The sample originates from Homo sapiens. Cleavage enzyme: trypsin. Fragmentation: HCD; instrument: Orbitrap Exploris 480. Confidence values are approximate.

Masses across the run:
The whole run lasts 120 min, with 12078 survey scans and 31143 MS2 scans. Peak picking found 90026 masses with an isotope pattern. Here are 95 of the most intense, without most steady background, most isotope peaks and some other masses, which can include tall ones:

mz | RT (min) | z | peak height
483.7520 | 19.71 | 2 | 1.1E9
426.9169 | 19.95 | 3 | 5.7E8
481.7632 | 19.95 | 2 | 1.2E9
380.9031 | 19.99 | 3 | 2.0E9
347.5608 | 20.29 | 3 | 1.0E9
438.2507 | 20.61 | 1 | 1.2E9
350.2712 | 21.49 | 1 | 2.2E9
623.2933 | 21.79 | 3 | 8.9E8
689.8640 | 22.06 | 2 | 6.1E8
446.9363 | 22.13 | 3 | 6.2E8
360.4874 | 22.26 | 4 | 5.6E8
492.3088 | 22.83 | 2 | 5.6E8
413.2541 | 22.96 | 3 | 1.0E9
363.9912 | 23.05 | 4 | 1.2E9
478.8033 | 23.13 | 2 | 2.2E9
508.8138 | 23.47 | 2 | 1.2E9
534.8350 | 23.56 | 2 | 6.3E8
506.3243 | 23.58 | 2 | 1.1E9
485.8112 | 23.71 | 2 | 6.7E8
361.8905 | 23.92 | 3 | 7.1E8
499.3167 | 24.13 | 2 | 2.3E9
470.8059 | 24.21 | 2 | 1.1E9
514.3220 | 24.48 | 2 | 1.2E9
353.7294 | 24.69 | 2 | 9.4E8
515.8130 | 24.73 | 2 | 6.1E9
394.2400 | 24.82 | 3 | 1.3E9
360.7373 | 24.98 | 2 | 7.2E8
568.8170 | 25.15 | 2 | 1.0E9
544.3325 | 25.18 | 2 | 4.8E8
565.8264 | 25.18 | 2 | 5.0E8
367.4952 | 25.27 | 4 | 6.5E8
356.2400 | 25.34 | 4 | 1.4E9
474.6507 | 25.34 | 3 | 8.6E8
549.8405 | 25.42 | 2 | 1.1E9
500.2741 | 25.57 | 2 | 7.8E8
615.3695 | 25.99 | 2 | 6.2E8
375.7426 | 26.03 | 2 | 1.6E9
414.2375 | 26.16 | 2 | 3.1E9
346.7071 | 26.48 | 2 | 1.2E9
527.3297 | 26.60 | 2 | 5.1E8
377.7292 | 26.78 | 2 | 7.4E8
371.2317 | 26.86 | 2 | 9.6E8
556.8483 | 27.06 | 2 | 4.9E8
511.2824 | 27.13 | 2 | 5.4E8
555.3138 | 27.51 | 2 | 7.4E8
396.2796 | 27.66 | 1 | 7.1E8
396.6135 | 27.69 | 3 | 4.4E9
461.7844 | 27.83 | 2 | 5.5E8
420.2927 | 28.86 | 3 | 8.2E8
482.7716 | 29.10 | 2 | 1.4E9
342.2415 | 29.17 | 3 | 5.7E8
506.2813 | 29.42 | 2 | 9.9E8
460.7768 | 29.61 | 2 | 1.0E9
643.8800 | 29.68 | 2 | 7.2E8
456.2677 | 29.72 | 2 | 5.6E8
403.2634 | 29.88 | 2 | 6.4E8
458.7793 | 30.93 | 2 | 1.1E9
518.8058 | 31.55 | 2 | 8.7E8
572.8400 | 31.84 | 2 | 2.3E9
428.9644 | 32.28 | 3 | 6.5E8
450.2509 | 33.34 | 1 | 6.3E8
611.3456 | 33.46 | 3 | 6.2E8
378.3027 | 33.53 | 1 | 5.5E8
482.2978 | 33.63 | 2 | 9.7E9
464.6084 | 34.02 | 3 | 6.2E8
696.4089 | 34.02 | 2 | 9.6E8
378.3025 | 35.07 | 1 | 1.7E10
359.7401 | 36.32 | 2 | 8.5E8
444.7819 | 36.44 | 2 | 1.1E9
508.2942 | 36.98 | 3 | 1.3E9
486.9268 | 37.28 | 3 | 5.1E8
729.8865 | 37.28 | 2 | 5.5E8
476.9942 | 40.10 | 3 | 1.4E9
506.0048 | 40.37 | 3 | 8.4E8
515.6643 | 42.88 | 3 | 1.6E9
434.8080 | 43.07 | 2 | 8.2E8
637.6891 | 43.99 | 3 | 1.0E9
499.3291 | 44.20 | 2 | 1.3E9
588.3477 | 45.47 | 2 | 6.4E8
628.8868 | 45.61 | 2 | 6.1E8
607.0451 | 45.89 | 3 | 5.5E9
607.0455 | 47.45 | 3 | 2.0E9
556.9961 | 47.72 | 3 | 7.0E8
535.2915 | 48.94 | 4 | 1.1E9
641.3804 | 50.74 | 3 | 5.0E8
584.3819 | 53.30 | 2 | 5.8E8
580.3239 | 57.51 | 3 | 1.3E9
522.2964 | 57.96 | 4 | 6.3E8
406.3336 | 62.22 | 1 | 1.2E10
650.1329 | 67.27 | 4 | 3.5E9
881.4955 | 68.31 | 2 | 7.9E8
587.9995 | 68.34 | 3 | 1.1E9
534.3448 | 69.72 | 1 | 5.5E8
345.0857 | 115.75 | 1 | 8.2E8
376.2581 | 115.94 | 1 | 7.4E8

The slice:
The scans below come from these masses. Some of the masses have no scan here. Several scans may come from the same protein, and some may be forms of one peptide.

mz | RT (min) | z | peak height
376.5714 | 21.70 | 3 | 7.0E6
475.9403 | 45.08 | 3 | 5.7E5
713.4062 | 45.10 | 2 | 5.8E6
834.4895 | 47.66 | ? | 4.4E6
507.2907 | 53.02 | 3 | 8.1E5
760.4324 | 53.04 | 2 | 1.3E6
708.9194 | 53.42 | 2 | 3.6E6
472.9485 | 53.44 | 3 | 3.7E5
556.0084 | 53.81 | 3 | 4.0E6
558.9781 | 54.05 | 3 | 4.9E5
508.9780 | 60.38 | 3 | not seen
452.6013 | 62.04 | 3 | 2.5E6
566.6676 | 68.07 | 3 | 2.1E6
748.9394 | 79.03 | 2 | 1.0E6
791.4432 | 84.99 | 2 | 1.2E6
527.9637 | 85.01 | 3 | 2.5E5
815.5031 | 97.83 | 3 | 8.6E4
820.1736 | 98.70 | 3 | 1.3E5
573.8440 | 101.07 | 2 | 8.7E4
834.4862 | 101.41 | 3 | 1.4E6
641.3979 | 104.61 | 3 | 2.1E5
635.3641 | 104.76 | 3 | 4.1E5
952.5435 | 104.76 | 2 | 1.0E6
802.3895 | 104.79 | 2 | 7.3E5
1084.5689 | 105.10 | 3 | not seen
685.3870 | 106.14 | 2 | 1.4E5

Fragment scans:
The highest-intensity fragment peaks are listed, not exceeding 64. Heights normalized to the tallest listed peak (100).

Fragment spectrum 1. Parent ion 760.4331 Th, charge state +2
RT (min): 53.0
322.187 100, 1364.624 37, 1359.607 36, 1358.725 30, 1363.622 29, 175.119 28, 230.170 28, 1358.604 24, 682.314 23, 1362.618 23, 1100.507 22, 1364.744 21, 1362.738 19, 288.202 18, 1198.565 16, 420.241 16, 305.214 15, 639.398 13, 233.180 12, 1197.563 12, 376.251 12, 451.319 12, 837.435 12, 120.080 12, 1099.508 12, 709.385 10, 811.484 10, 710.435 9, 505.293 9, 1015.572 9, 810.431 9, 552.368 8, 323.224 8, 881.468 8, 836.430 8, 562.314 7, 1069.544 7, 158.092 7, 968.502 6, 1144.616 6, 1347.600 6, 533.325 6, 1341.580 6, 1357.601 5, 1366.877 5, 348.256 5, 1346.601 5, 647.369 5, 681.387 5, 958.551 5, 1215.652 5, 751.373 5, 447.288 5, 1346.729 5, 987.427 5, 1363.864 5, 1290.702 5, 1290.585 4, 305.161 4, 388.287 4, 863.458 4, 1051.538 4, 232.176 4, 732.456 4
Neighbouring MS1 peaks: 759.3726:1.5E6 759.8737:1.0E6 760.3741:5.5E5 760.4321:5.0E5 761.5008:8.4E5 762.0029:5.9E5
Labelled peaks: {"451.319": "y1+", "552.368": "y2+", "639.398": "y3+", "710.435": "y4+", "811.484": "y5+", "958.551": "y6+", "1015.572": "y7+", "1144.616": "y8+", "376.251": "b1+", "505.293": "b2+", "562.314": "b3+", "709.385": "b4+", "810.431": "b5+", "881.468": "b6+", "968.502": "b7+", "1069.544": "b8+", "863.458": "b6-H2O+", "1051.538": "b8-H2O+", "348.256": "a1+", "681.387": "a4+", "120.080": "imm(F)", "305.214": "tag ion"}
Candidate: (+304.21)-AEGFTASTK(+304.21)
Certainty: 0.99
Runners-up: n/a
Source protein: Inactive carboxypeptidase-like protein X2 (CPXM2, Q8N436)

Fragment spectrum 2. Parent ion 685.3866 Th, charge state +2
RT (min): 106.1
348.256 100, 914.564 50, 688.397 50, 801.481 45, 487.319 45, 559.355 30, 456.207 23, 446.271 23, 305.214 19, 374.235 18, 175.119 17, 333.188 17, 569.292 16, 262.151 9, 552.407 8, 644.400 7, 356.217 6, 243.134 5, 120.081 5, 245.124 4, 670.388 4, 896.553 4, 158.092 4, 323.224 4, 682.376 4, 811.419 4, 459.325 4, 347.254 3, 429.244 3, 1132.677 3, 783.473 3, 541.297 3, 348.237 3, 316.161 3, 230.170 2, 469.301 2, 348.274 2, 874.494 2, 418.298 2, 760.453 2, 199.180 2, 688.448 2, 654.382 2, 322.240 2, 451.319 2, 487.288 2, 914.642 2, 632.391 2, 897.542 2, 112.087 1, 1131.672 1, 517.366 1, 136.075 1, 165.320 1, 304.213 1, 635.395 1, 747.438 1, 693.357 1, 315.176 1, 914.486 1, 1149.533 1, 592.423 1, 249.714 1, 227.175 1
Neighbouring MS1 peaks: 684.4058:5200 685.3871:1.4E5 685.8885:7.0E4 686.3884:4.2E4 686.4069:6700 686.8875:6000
Labelled peaks: {"175.119": "y1+", "262.151": "y2+", "333.188": "y3+", "446.271": "y4+", "559.355": "y5+", "688.397": "y6+", "801.481": "y7+", "914.564": "y8+", "456.207": "b1+", "569.292": "b2+", "682.376": "b3+", "811.419": "b4+", "158.092": "y1-NH3+", "245.124": "y2-NH3+", "315.176": "y3-H2O+", "316.161": "y3-NH3+", "429.244": "y4-NH3+", "670.388": "y6-H2O+", "783.473": "y7-H2O+", "896.553": "y8-H2O+", "897.542": "y8-NH3+", "541.297": "a2+", "654.382": "a3+", "199.180": "LI-CO internal", "227.175": "LI internal", "243.134": "IE internal", "356.217": "LIE internal", "469.301": "LIEI internal", "112.087": "imm(R-NH3)", "305.214": "tag ion"}
Candidate: (+304.21)-C(+47.98)LIEILASR
Certainty: 0.90
Runners-up: n/a
Source protein: Annexin A6 (ANXA6, P08133) (or a close relative)

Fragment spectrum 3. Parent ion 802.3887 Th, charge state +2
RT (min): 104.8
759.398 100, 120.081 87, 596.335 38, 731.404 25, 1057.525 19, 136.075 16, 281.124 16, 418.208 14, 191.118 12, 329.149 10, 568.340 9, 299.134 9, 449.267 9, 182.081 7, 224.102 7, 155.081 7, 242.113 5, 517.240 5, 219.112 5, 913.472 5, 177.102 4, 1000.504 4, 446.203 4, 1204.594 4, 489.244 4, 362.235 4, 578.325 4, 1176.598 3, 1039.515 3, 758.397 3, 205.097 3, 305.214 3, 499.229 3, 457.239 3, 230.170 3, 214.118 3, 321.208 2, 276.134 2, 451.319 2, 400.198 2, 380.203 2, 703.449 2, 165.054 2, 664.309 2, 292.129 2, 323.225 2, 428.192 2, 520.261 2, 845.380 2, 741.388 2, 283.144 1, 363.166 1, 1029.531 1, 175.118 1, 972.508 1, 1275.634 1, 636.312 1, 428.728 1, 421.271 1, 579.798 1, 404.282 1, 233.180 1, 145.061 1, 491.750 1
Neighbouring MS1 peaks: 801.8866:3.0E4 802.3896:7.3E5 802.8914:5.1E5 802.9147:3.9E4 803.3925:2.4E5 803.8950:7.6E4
Labelled peaks: {"182.081": "y1+", "329.149": "y2+", "845.380": "y8+", "362.235": "b1+", "449.267": "b2+", "596.335": "b3+", "759.398": "b4+", "913.472": "b6+", "1000.504": "b7+", "1057.525": "b8+", "1204.594": "b9+", "1275.634": "b10+", "578.325": "b3-H2O+", "741.388": "b4-H2O+", "1039.515": "b8-H2O+", "421.271": "a2+", "568.340": "a3+", "731.404": "a4+", "972.508": "a7+", "1029.531": "a8+", "1176.598": "a9+", "145.061": "GS internal", "155.081": "PG internal", "177.102": "GF-CO internal", "191.118": "FA-CO internal", "205.097": "GF internal", "219.112": "FA internal", "224.102": "PGS-H2O internal", "242.113": "PGS internal", "276.134": "GFA internal", "292.129": "SGF internal", "299.134": "PGSG internal", "363.166": "SGFA internal", "446.203": "PGSGF internal", "517.240": "PGSGFA internal", "120.081": "imm(F)", "136.075": "imm(Y)", "305.214": "tag ion"}
Candidate: (+304.21)-GSFYPGSGFAFY
Certainty: 0.99
Runners-up: n/a
Source protein: Growth arrest-specific protein 6 (GAS6, Q14393)

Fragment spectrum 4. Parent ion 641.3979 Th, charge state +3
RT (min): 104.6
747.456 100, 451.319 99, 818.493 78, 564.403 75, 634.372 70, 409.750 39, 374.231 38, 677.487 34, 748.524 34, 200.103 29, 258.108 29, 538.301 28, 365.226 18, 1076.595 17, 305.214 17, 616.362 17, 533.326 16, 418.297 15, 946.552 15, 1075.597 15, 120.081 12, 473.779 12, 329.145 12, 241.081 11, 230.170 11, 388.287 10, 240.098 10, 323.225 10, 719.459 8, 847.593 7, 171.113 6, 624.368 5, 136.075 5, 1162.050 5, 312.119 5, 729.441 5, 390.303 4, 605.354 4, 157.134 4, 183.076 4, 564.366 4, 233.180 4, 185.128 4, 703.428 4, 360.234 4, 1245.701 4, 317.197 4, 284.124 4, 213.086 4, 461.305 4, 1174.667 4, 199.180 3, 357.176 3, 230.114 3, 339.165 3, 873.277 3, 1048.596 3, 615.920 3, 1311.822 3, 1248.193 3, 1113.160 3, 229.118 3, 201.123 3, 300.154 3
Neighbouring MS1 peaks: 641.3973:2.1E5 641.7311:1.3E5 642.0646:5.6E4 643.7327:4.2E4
Labelled peaks: {"451.319": "y1+", "564.403": "y2+", "677.487": "y3+", "748.524": "y4+", "847.593": "y5+", "418.297": "b1+", "533.326": "b2+", "634.372": "b3+", "747.456": "b4+", "818.493": "b5+", "946.552": "b6+", "1075.597": "b7+", "1174.667": "b8+", "1245.701": "b9+", "616.362": "b3-H2O+", "729.441": "b4-H2O+", "390.303": "a1+", "719.459": "a4+", "157.134": "LA-CO internal", "171.113": "VA internal", "185.128": "LA internal", "200.103": "AQ internal", "201.123": "EV-CO internal", "229.118": "EV internal", "230.114": "QE-CO internal", "240.098": "QE-H2O internal", "258.108": "QE internal", "300.154": "EVA internal", "329.145": "AQE internal", "339.165": "QEV-H2O internal", "357.176": "QEV internal", "305.214": "tag ion", "1076.595": "b7+ 13C"}
Candidate: (+304.21)-LDTLAQEVALLK(+304.21)
Certainty: 0.99
Runners-up: n/a
Source protein: Tetranectin (CLEC3B, P05452)

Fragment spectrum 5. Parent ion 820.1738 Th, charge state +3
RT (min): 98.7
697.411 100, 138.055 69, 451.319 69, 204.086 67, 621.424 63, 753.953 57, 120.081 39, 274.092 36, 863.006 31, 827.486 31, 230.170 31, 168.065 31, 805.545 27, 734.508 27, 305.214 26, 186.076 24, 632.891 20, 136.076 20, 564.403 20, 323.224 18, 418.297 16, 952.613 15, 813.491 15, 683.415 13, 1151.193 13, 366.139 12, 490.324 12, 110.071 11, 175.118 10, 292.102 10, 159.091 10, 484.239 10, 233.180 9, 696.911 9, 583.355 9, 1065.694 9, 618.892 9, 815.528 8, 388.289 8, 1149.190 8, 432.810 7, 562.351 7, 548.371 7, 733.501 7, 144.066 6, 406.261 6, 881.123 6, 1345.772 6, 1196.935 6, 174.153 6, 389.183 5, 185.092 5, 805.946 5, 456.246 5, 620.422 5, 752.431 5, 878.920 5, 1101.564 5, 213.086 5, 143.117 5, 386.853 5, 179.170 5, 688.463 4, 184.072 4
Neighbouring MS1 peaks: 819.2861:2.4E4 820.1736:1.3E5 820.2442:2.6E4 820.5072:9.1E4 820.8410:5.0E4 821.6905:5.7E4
Labelled peaks: nothing assigned
Candidate: none found

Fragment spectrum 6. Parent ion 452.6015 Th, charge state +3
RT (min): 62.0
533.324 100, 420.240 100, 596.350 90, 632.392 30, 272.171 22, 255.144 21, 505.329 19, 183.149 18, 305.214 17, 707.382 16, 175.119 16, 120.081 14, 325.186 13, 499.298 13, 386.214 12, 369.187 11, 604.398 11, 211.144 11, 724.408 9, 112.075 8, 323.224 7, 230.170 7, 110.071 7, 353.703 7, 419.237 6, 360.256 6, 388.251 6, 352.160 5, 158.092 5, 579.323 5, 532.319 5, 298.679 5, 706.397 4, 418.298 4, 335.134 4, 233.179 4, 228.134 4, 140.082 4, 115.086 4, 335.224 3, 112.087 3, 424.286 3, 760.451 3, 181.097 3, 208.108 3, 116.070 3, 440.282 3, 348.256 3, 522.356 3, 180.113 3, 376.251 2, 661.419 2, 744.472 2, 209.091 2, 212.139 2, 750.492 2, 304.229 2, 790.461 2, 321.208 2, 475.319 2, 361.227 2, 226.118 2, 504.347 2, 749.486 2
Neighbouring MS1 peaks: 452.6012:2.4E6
Labelled peaks: {"175.119": "y1+", "272.171": "y2+", "386.214": "y3+", "499.298": "y4+", "596.350": "y5+", "298.679": "y5++", "724.408": "y6+", "420.240": "b1+", "533.324": "b2+", "632.392": "b3+", "760.451": "b4+", "158.092": "y1-NH3+", "255.144": "y2-NH3+", "369.187": "y3-NH3+", "579.323": "y5-NH3+", "707.382": "y6-NH3+", "505.329": "a2+", "604.398": "a3+", "183.149": "PI-CO internal", "211.144": "PI internal", "226.118": "QP internal", "228.134": "VQ internal", "325.186": "VQP internal", "112.087": "imm(R-NH3)", "305.214": "tag ion"}
Candidate: (+304.21)-DLVQPINPR
Certainty: 0.99
Runners-up: n/a
Source protein: Growth arrest-specific protein 6 (GAS6, Q14393)

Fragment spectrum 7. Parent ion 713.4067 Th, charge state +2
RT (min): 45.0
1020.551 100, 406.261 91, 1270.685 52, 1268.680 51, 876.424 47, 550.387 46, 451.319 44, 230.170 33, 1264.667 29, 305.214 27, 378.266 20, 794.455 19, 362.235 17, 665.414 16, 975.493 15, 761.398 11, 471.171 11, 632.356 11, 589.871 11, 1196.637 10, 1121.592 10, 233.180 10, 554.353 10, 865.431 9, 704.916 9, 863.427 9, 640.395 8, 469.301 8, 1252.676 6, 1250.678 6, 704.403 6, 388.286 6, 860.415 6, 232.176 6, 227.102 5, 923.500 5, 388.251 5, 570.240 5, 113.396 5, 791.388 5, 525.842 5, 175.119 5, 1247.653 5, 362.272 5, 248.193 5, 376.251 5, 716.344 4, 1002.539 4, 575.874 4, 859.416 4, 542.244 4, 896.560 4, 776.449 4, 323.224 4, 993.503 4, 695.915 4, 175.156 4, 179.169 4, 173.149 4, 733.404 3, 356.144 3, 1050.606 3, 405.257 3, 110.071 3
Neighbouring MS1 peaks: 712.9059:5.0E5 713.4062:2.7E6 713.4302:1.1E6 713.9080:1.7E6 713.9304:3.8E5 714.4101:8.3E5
Labelled peaks: {"451.319": "y1+", "550.387": "y2+", "665.414": "y3+", "794.455": "y4+", "923.500": "y5+", "1020.551": "y6+", "406.261": "b1+", "632.356": "b3+", "761.398": "b4+", "876.424": "b5+", "975.493": "b6+", "776.449": "y4-H2O+", "1002.539": "y6-H2O+", "378.266": "a1+", "733.404": "a4+", "704.403": "parent-H2O++", "227.102": "PE internal", "356.144": "PEE internal", "471.171": "PEED internal", "570.240": "PEEDV internal", "305.214": "tag ion"}
Candidate: (+304.21)-TPEEDVK(+304.21)
Certainty: 0.99
Runners-up: n/a
Source protein: Collagen alpha-1(XII) chain (COL12A1, Q99715)

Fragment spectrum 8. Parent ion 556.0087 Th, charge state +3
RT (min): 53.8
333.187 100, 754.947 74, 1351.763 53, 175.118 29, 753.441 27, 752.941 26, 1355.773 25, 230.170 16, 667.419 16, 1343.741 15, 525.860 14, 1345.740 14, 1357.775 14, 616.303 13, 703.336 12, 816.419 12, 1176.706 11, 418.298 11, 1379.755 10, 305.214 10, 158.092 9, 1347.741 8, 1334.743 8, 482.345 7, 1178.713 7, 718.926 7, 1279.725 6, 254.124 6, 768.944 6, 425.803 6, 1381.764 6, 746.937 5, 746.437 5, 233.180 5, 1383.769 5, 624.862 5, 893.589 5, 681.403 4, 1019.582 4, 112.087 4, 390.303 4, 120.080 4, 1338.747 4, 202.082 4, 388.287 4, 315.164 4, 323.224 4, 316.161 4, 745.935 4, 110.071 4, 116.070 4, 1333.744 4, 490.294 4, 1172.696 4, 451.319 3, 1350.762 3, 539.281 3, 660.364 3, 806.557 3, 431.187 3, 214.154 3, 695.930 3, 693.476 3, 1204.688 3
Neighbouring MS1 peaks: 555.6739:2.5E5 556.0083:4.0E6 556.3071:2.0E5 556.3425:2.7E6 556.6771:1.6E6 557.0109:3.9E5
Labelled peaks: {"175.118": "y1+", "333.187": "y3+", "616.303": "y6+", "703.336": "y7+", "816.419": "y8+", "624.862": "y9++", "418.298": "b1+", "425.803": "b2++", "482.345": "b3++", "525.860": "b4++", "667.419": "b7++", "695.930": "b8++", "158.092": "y1-NH3+", "316.161": "y3-NH3+", "431.187": "y4-NH3+", "390.303": "a1+", "112.087": "imm(R-NH3)", "305.214": "tag ion"}
Candidate: (+304.21)-LK(+304.21)LSPADGTR
Certainty: 0.99
Runners-up: n/a
Source protein: Collagen alpha-1(XII) chain (COL12A1, Q99715)

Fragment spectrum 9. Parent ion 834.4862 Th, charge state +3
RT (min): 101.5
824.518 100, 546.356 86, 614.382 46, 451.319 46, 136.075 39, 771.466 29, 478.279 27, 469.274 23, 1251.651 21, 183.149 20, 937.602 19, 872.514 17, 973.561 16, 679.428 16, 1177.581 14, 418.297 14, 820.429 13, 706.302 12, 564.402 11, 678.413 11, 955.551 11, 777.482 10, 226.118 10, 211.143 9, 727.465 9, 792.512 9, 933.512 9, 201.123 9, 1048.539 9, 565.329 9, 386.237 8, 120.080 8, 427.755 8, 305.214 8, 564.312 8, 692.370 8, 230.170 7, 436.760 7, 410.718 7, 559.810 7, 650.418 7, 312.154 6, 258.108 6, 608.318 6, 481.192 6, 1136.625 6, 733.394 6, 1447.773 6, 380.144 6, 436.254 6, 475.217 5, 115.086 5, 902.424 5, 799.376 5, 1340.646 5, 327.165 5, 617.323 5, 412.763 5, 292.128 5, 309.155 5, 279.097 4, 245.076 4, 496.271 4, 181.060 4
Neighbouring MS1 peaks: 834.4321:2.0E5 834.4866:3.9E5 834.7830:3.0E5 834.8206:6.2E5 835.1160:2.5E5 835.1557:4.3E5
Labelled peaks: {"451.319": "y1+", "614.382": "y2+", "727.465": "y3+", "824.518": "y4+", "412.763": "y4++", "937.602": "y5+", "418.297": "b1+", "546.356": "b2+", "771.466": "b4+", "872.514": "b5+", "973.561": "b6+", "1136.625": "b7+", "1251.651": "b8+", "955.551": "b6-H2O+", "1447.773": "b10-H2O+", "183.149": "LP-CO internal", "201.123": "TV internal", "211.143": "LP internal", "226.118": "QP internal", "279.097": "YD internal", "309.155": "PQT-H2O internal", "327.165": "PQT internal", "380.144": "TYD internal", "481.192": "TTYD internal", "706.302": "PQTTYD internal", "136.075": "imm(Y)", "305.214": "tag ion"}
Candidate: (+304.21)-LQPQTTYDITVLPIYK(+304.21)
Certainty: 0.99
Runners-up: n/a
Source protein: Collagen alpha-1(XII) chain (COL12A1, Q99715)
Another precursor seems to contribute: (+304.21)-MQQQLDEYQELLDIK(+304.21) (3+, m/z 834.78): b2+ 564.312, y2+ 564.402, y3+ 679.428, b3+ 692.370, y4+ 792.512, b4+ 820.429, b5+ 933.512, b6+ 1048.539, b7+ 1177.581, b8+ 1340.646

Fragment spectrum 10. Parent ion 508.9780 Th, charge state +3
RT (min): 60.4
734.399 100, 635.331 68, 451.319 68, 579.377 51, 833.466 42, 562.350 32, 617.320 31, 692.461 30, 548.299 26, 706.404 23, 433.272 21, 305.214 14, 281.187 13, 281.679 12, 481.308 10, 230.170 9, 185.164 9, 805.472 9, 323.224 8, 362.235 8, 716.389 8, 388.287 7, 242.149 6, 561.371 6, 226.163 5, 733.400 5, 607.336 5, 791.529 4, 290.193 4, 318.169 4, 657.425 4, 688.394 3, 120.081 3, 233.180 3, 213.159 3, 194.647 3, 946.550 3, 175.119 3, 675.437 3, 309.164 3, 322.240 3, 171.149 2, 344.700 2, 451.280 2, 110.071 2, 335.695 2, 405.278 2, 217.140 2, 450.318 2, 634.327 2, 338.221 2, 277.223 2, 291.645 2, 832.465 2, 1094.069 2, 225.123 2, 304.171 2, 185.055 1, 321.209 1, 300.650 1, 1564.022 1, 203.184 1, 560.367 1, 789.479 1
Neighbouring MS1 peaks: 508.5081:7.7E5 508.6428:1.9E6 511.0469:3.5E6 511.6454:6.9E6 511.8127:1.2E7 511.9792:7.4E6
Labelled peaks: {"451.319": "y1+", "226.163": "y1++", "579.377": "y2+", "290.193": "y2++", "692.461": "y3+", "791.529": "y4+", "433.272": "b1+", "548.299": "b2+", "635.331": "b3+", "734.399": "b4+", "833.466": "b5+", "946.550": "b6+", "561.371": "y2-H2O+", "562.350": "y2-NH3+", "281.679": "y2-NH3++", "675.437": "y3-NH3+", "338.221": "y3-NH3++", "617.320": "b3-H2O+", "716.389": "b4-H2O+", "405.278": "a1+", "607.336": "a3+", "706.404": "a4+", "805.472": "a5+", "185.164": "VL-CO internal", "213.159": "VL internal", "242.149": "LQ internal", "305.214": "tag ion"}
Candidate: (+304.21)-QN(+0.98)SVVLQK(+304.21)
Certainty: 0.99
Runners-up: n/a
Source protein: Collagen alpha-1(XII) chain (COL12A1, Q99715)

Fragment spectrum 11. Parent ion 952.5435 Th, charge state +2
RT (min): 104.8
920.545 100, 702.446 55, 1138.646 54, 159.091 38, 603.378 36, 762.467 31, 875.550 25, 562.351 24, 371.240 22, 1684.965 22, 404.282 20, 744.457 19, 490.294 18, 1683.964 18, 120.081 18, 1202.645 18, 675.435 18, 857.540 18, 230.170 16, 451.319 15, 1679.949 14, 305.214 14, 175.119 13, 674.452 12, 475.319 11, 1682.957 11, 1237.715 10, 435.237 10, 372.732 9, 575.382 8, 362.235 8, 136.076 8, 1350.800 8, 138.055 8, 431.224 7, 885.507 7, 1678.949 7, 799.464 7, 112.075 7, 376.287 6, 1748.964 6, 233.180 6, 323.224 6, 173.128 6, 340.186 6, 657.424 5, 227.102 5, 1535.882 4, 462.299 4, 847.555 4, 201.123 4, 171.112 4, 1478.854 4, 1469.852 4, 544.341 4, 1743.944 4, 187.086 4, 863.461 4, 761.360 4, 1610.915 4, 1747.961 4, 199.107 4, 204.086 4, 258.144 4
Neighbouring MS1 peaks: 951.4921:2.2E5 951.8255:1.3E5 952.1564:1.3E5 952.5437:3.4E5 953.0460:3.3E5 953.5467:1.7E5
Labelled peaks: {"175.119": "y1+", "435.237": "y3+", "863.461": "y7+", "1202.645": "y10+", "362.235": "b1+", "490.294": "b2+", "603.378": "b3+", "702.446": "b4+", "1469.852": "b11+", "371.240": "y3-CH4SO+", "799.464": "y7-CH4SO+", "1138.646": "y10-CH4SO+", "1237.715": "y11-CH4SO+", "1350.800": "y12-CH4SO+", "1478.854": "y13-CH4SO+", "462.299": "a2+", "575.382": "a3+", "674.452": "a4+", "920.545": "parent-CH4SO++", "340.186": "PLE internal", "305.214": "tag ion"}
Candidate: (+304.21)-GQLVPLETVLDM(+15.99)LR
Certainty: 0.99
Runners-up: n/a
Source protein: Adenylate kinase isoenzyme 1 (AK1, P00568)

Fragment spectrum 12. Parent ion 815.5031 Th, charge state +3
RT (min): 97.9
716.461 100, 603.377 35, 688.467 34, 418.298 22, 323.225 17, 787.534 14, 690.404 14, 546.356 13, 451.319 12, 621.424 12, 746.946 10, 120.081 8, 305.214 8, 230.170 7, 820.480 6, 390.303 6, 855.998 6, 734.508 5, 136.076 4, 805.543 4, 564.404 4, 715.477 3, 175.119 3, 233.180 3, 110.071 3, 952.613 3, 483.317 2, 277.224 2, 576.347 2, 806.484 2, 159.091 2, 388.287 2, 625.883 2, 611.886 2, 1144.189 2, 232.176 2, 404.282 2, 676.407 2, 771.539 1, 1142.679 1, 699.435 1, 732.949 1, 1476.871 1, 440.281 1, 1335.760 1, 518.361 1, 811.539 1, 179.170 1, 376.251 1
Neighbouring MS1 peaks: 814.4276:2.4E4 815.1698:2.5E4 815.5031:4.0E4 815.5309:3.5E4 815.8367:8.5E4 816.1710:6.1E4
Labelled peaks: {"451.319": "y1+", "564.404": "y2+", "621.424": "y3+", "734.508": "y4+", "805.543": "y5+", "952.613": "y6+", "676.407": "y13+++", "418.298": "b1+", "483.317": "b3++", "576.347": "b5++", "625.883": "b6++", "690.404": "b7++", "746.946": "b8++", "820.480": "b9++", "855.998": "b10++", "390.303": "a1+", "120.081": "imm(F)", "305.214": "tag ion"}
Candidate: (+304.21)-LK(+304.21)DEGVELFAIGIK(+304.21)
Certainty: 0.99
Runners-up: n/a
Source protein: Collagen alpha-1(XII) chain (COL12A1, Q99715)

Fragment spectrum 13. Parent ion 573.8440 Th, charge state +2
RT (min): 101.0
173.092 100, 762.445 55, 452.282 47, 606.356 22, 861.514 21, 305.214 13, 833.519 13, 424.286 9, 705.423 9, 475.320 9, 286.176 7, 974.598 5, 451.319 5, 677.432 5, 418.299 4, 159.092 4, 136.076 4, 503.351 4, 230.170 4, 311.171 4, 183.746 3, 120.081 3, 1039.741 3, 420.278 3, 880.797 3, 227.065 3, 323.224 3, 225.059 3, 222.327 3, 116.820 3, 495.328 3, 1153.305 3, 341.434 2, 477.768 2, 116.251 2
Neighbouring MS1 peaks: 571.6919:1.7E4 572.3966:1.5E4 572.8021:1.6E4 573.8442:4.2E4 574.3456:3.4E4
Labelled peaks: {"173.092": "y2+", "286.176": "y3+", "452.282": "b1+", "606.356": "b3+", "705.423": "b4+", "762.445": "b5+", "861.514": "b6+", "974.598": "b7+", "424.286": "a1+", "677.432": "a4+", "833.519": "a6+", "311.171": "PGVG internal", "120.081": "imm(F)", "305.214": "tag ion"}
Candidate: (+304.21)-FPGVGVLPG
Certainty: 0.99
Runners-up: n/a
Source protein: Elastin (ELN, P15502)

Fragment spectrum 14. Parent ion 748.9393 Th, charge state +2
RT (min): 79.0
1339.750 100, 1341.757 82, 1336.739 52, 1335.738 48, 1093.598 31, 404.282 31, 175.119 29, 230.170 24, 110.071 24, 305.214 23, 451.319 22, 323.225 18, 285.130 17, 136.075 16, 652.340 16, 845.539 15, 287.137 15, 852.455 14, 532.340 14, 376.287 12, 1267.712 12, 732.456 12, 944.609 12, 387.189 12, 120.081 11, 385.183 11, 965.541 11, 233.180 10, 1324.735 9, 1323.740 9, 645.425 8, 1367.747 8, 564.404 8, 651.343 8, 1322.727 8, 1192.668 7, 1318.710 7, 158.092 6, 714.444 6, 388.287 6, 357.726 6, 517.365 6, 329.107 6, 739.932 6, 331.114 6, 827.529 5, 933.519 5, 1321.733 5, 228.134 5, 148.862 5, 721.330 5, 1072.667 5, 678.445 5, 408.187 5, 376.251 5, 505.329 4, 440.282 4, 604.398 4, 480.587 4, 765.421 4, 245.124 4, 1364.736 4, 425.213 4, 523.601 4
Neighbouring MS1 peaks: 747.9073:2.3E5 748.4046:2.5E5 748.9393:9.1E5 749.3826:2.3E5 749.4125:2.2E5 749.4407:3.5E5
Labelled peaks: {"175.119": "y1+", "425.213": "y3+", "652.340": "y5+", "765.421": "y6+", "852.455": "y7+", "965.541": "y8+", "1093.598": "y9+", "404.282": "b1+", "532.340": "b2+", "645.425": "b3+", "732.456": "b4+", "845.539": "b5+", "944.609": "b6+", "1072.667": "b7+", "158.092": "y1-NH3+", "245.124": "y2-NH3+", "408.187": "y3-NH3+", "714.444": "b4-H2O+", "827.529": "b5-H2O+", "376.287": "a1+", "739.932": "parent-H2O++", "136.075": "imm(Y)", "305.214": "tag ion"}
Candidate: (+304.21)-VQISLVQYSR
Certainty: 0.99
Runners-up: n/a
Source protein: Collagen alpha-1(XII) chain (COL12A1, Q99715)

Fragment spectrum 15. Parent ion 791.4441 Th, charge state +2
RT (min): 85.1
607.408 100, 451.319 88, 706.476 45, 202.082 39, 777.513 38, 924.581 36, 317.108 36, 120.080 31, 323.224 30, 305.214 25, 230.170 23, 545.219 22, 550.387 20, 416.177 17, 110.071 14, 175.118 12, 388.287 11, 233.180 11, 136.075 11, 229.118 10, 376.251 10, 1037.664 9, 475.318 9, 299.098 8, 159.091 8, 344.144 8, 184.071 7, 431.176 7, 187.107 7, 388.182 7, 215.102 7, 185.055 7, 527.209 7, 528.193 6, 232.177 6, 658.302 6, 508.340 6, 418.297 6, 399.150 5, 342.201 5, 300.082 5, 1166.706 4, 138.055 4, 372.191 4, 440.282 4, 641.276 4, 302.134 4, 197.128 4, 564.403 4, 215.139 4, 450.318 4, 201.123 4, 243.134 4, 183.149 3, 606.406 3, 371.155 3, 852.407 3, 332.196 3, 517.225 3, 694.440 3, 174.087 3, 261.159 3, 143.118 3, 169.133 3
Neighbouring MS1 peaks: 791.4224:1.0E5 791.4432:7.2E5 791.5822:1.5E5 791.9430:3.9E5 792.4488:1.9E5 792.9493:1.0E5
Labelled peaks: {"451.319": "y1+", "550.387": "y2+", "607.408": "y3+", "706.476": "y4+", "777.513": "y5+", "924.581": "y6+", "1037.664": "y7+", "1166.706": "y8+", "202.082": "b2+", "317.108": "b3+", "416.177": "b4+", "545.219": "b5+", "658.302": "b6+", "184.071": "b2-H2O+", "185.055": "b2-NH3+", "299.098": "b3-H2O+", "300.082": "b3-NH3+", "399.150": "b4-NH3+", "527.209": "b5-H2O+", "528.193": "b5-NH3+", "641.276": "b6-NH3+", "174.087": "a2+", "388.182": "a4+", "517.225": "a5+", "187.107": "DV-CO internal", "201.123": "VE-CO internal", "215.102": "DV internal", "215.139": "EI-CO internal", "229.118": "VE internal", "243.134": "EI internal", "261.159": "IF internal", "302.134": "SDV internal", "332.196": "IFA internal", "342.201": "VEI internal", "344.144": "DVE internal", "431.176": "SDVE internal", "120.080": "imm(F)", "305.214": "tag ion"}
Candidate: NSDVEIFAVGVK(+304.21)
Certainty: 0.99
Runners-up: n/a
Source protein: Collagen alpha-1(XII) chain (COL12A1, Q99715)

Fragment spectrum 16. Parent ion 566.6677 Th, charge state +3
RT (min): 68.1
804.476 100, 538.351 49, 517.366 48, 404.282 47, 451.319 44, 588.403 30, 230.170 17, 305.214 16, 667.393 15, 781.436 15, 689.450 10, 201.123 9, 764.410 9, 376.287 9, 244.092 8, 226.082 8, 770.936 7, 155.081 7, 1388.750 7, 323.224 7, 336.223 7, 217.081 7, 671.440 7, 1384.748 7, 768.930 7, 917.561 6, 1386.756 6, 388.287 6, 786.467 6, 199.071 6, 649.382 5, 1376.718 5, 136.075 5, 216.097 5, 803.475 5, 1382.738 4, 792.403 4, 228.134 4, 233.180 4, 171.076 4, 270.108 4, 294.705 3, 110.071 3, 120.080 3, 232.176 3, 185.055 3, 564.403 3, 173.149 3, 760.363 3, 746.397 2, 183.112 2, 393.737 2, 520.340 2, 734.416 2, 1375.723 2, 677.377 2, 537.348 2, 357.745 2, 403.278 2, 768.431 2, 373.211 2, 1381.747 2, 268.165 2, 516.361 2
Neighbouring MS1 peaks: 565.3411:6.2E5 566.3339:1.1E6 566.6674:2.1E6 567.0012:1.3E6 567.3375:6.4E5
Labelled peaks: {"451.319": "y1+", "538.351": "y2+", "667.393": "y3+", "781.436": "y4+", "404.282": "b1+", "517.366": "b2+", "588.403": "b3+", "689.450": "b4+", "804.476": "b5+", "917.561": "b6+", "520.340": "y2-H2O+", "649.382": "y3-H2O+", "764.410": "y4-NH3+", "671.440": "b4-H2O+", "786.467": "b5-H2O+", "376.287": "a1+", "199.071": "TD-H2O internal", "216.097": "NE-CO internal", "217.081": "TD internal", "226.082": "NE-H2O internal", "228.134": "IN internal", "244.092": "NE internal", "305.214": "tag ion"}
Candidate: (+304.21)-VIATDINESK(+304.21)
Certainty: 0.99
Runners-up: n/a
Source protein: Dehydrogenase/reductase SDR family member 6 (BDH2, Q9BUT1)

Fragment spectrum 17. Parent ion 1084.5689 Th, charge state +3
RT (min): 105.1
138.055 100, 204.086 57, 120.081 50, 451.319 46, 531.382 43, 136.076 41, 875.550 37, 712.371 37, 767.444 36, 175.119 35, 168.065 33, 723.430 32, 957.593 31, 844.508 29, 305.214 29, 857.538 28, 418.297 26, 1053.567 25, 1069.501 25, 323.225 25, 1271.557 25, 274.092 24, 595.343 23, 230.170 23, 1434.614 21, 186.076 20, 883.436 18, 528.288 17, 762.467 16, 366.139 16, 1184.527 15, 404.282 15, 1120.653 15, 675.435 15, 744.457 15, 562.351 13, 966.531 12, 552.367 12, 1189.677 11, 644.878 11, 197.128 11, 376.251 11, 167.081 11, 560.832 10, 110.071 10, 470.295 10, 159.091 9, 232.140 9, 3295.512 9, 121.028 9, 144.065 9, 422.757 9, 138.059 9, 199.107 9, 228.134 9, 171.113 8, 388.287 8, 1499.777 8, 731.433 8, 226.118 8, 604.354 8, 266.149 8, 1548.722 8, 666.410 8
Labelled peaks: {"175.119": "y1+", "232.140": "y2+", "528.288": "y5+", "712.371": "y7+", "883.436": "y9+", "1069.501": "y11+", "1184.527": "y12+", "1271.557": "y13+", "1434.614": "y14+", "418.297": "b1+", "531.382": "b2+", "844.508": "b5+", "957.593": "b6+", "1120.653": "b7+", "1189.677": "b8-H2O+", "136.076": "imm(Y)", "305.214": "tag ion"}
Candidate: (+304.21)-LIPDTLYSVNLVALYSDGEGNPSPAQGR isolated at M+1
Certainty: 0.99
Runners-up: n/a
Source protein: Collagen alpha-1(XII) chain (COL12A1, Q99715)

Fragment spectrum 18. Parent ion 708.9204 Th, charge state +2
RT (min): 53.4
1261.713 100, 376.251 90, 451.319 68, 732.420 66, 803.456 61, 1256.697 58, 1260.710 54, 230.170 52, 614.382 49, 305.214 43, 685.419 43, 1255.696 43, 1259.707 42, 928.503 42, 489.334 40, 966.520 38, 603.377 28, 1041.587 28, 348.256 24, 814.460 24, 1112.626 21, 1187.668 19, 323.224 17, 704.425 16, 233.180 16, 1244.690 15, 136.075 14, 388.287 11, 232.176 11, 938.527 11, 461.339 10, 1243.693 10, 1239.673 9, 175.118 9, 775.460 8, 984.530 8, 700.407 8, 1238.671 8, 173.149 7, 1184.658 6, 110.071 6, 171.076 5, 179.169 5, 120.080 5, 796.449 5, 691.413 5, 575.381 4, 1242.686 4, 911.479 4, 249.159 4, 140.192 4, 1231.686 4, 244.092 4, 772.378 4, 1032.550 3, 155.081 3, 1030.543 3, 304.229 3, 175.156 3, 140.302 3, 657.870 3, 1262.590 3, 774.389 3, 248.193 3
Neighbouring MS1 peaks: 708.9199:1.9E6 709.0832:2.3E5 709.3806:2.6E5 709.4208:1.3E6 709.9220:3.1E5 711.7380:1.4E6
Labelled peaks: {"451.319": "y1+", "614.382": "y2+", "685.419": "y3+", "814.460": "y4+", "928.503": "y5+", "1041.587": "y6+", "376.251": "b1+", "489.334": "b2+", "603.377": "b3+", "732.420": "b4+", "803.456": "b5+", "966.520": "b6+", "796.449": "y4-H2O+", "911.479": "y5-NH3+", "348.256": "a1+", "461.339": "a2+", "575.381": "a3+", "704.425": "a4+", "775.460": "a5+", "938.527": "a6+", "700.407": "parent-NH3++", "244.092": "NE internal", "136.075": "imm(Y)", "305.214": "tag ion"}
Candidate: (+304.21)-AINEAYK(+304.21)
Certainty: 0.99
Runners-up: n/a
Source protein: Annexin A6 (ANXA6, P08133)

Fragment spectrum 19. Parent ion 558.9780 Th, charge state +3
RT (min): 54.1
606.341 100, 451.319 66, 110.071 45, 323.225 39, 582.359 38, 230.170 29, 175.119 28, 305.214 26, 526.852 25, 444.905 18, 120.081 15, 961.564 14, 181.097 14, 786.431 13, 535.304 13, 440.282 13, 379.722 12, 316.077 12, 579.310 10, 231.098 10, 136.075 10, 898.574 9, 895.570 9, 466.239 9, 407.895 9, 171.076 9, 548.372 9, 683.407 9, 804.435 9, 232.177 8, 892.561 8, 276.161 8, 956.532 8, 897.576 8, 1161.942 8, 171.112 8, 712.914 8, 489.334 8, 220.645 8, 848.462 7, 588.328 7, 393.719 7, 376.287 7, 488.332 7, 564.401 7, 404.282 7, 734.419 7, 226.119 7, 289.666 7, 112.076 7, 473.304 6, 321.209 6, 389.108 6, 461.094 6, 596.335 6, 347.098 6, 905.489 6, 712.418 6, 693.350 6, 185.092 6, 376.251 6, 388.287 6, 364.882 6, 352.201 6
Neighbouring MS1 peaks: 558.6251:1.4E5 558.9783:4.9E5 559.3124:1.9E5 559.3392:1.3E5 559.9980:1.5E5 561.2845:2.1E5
Labelled peaks: {"451.319": "y1+", "582.359": "y2+", "683.407": "y3+", "404.282": "b1+", "606.341": "b3+", "804.435": "b5+", "905.489": "b6+", "473.304": "b2-H2O+", "588.328": "b3-H2O+", "786.431": "b5-H2O+", "376.287": "a1+", "305.214": "tag ion"}
Candidate: (+304.21)-VSDPTTSTMK(+304.21)
Certainty: 0.99
Runners-up: n/a
Source protein: Collagen alpha-1(XII) chain (COL12A1, Q99715)

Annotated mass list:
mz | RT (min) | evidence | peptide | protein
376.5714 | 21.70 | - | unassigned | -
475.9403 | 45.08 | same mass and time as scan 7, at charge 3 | (+304.21)-TPEEDVK(+304.21) | COL12A1
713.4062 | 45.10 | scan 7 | (+304.21)-TPEEDVK(+304.21) | COL12A1
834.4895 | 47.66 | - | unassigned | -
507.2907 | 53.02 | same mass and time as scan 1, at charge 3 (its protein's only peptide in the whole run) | (+304.21)-AEGFTASTK(+304.21) | CPXM2 (rests on one peptide)
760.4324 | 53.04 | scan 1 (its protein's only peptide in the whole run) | (+304.21)-AEGFTASTK(+304.21) | CPXM2 (rests on one peptide)
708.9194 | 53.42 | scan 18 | (+304.21)-AINEAYK(+304.21) | ANXA6
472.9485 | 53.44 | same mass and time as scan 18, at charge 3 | (+304.21)-AINEAYK(+304.21) | ANXA6
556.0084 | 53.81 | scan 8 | (+304.21)-LK(+304.21)LSPADGTR | COL12A1
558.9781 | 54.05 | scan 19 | (+304.21)-VSDPTTSTMK(+304.21) | COL12A1
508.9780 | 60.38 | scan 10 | (+304.21)-QN(+0.98)SVVLQK(+304.21) | COL12A1
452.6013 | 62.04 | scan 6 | (+304.21)-DLVQPINPR | GAS6
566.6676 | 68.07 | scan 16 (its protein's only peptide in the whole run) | (+304.21)-VIATDINESK(+304.21) | BDH2 (rests on one peptide)
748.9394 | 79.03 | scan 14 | (+304.21)-VQISLVQYSR | COL12A1
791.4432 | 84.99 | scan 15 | NSDVEIFAVGVK(+304.21) | COL12A1
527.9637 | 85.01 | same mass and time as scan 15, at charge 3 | NSDVEIFAVGVK(+304.21) | COL12A1
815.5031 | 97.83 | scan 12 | (+304.21)-LK(+304.21)DEGVELFAIGIK(+304.21) | COL12A1
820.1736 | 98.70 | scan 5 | unassigned | -
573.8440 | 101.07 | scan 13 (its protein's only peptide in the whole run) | (+304.21)-FPGVGVLPG | ELN (rests on one peptide)
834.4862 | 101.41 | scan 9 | (+304.21)-LQPQTTYDITVLPIYK(+304.21) | COL12A1
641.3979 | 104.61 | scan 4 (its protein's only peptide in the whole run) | (+304.21)-LDTLAQEVALLK(+304.21) | CLEC3B (rests on one peptide)
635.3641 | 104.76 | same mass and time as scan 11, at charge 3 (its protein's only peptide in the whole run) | (+304.21)-GQLVPLETVLDM(+15.99)LR | AK1 (rests on one peptide)
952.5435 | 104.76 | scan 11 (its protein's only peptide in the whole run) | (+304.21)-GQLVPLETVLDM(+15.99)LR | AK1 (rests on one peptide)
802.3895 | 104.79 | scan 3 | (+304.21)-GSFYPGSGFAFY | GAS6
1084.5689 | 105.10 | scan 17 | (+304.21)-LIPDTLYSVNLVALYSDGEGNPSPAQGR isolated at M+1 | COL12A1
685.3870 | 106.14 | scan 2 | (+304.21)-C(+47.98)LIEILASR | ANXA6 (or a close relative)

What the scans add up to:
- Scans 2 and 18: 2 peptides of Annexin A6 (ANXA6, P08133). These scans cover residues 114-122 and 472-478 of its 673 residues. 1 of the peptides could also come from a close relative.
- Scans 3 and 6: 2 peptides of Growth arrest-specific protein 6 (GAS6, Q14393). These scans cover residues 432-440 and 477-488 of its 678 residues.
- Scans 7, 8, 9, 10, 12, 14, 15, 17 and 19: 9 peptides of Collagen alpha-1(XII) chain (COL12A1, Q99715). These scans cover residues 477-486, 566-577, 822-831, 1055-1070, 1323-1336, 1602-1608, 1805-1812, 1994-2021 and 2235-2244 of its 3063 residues.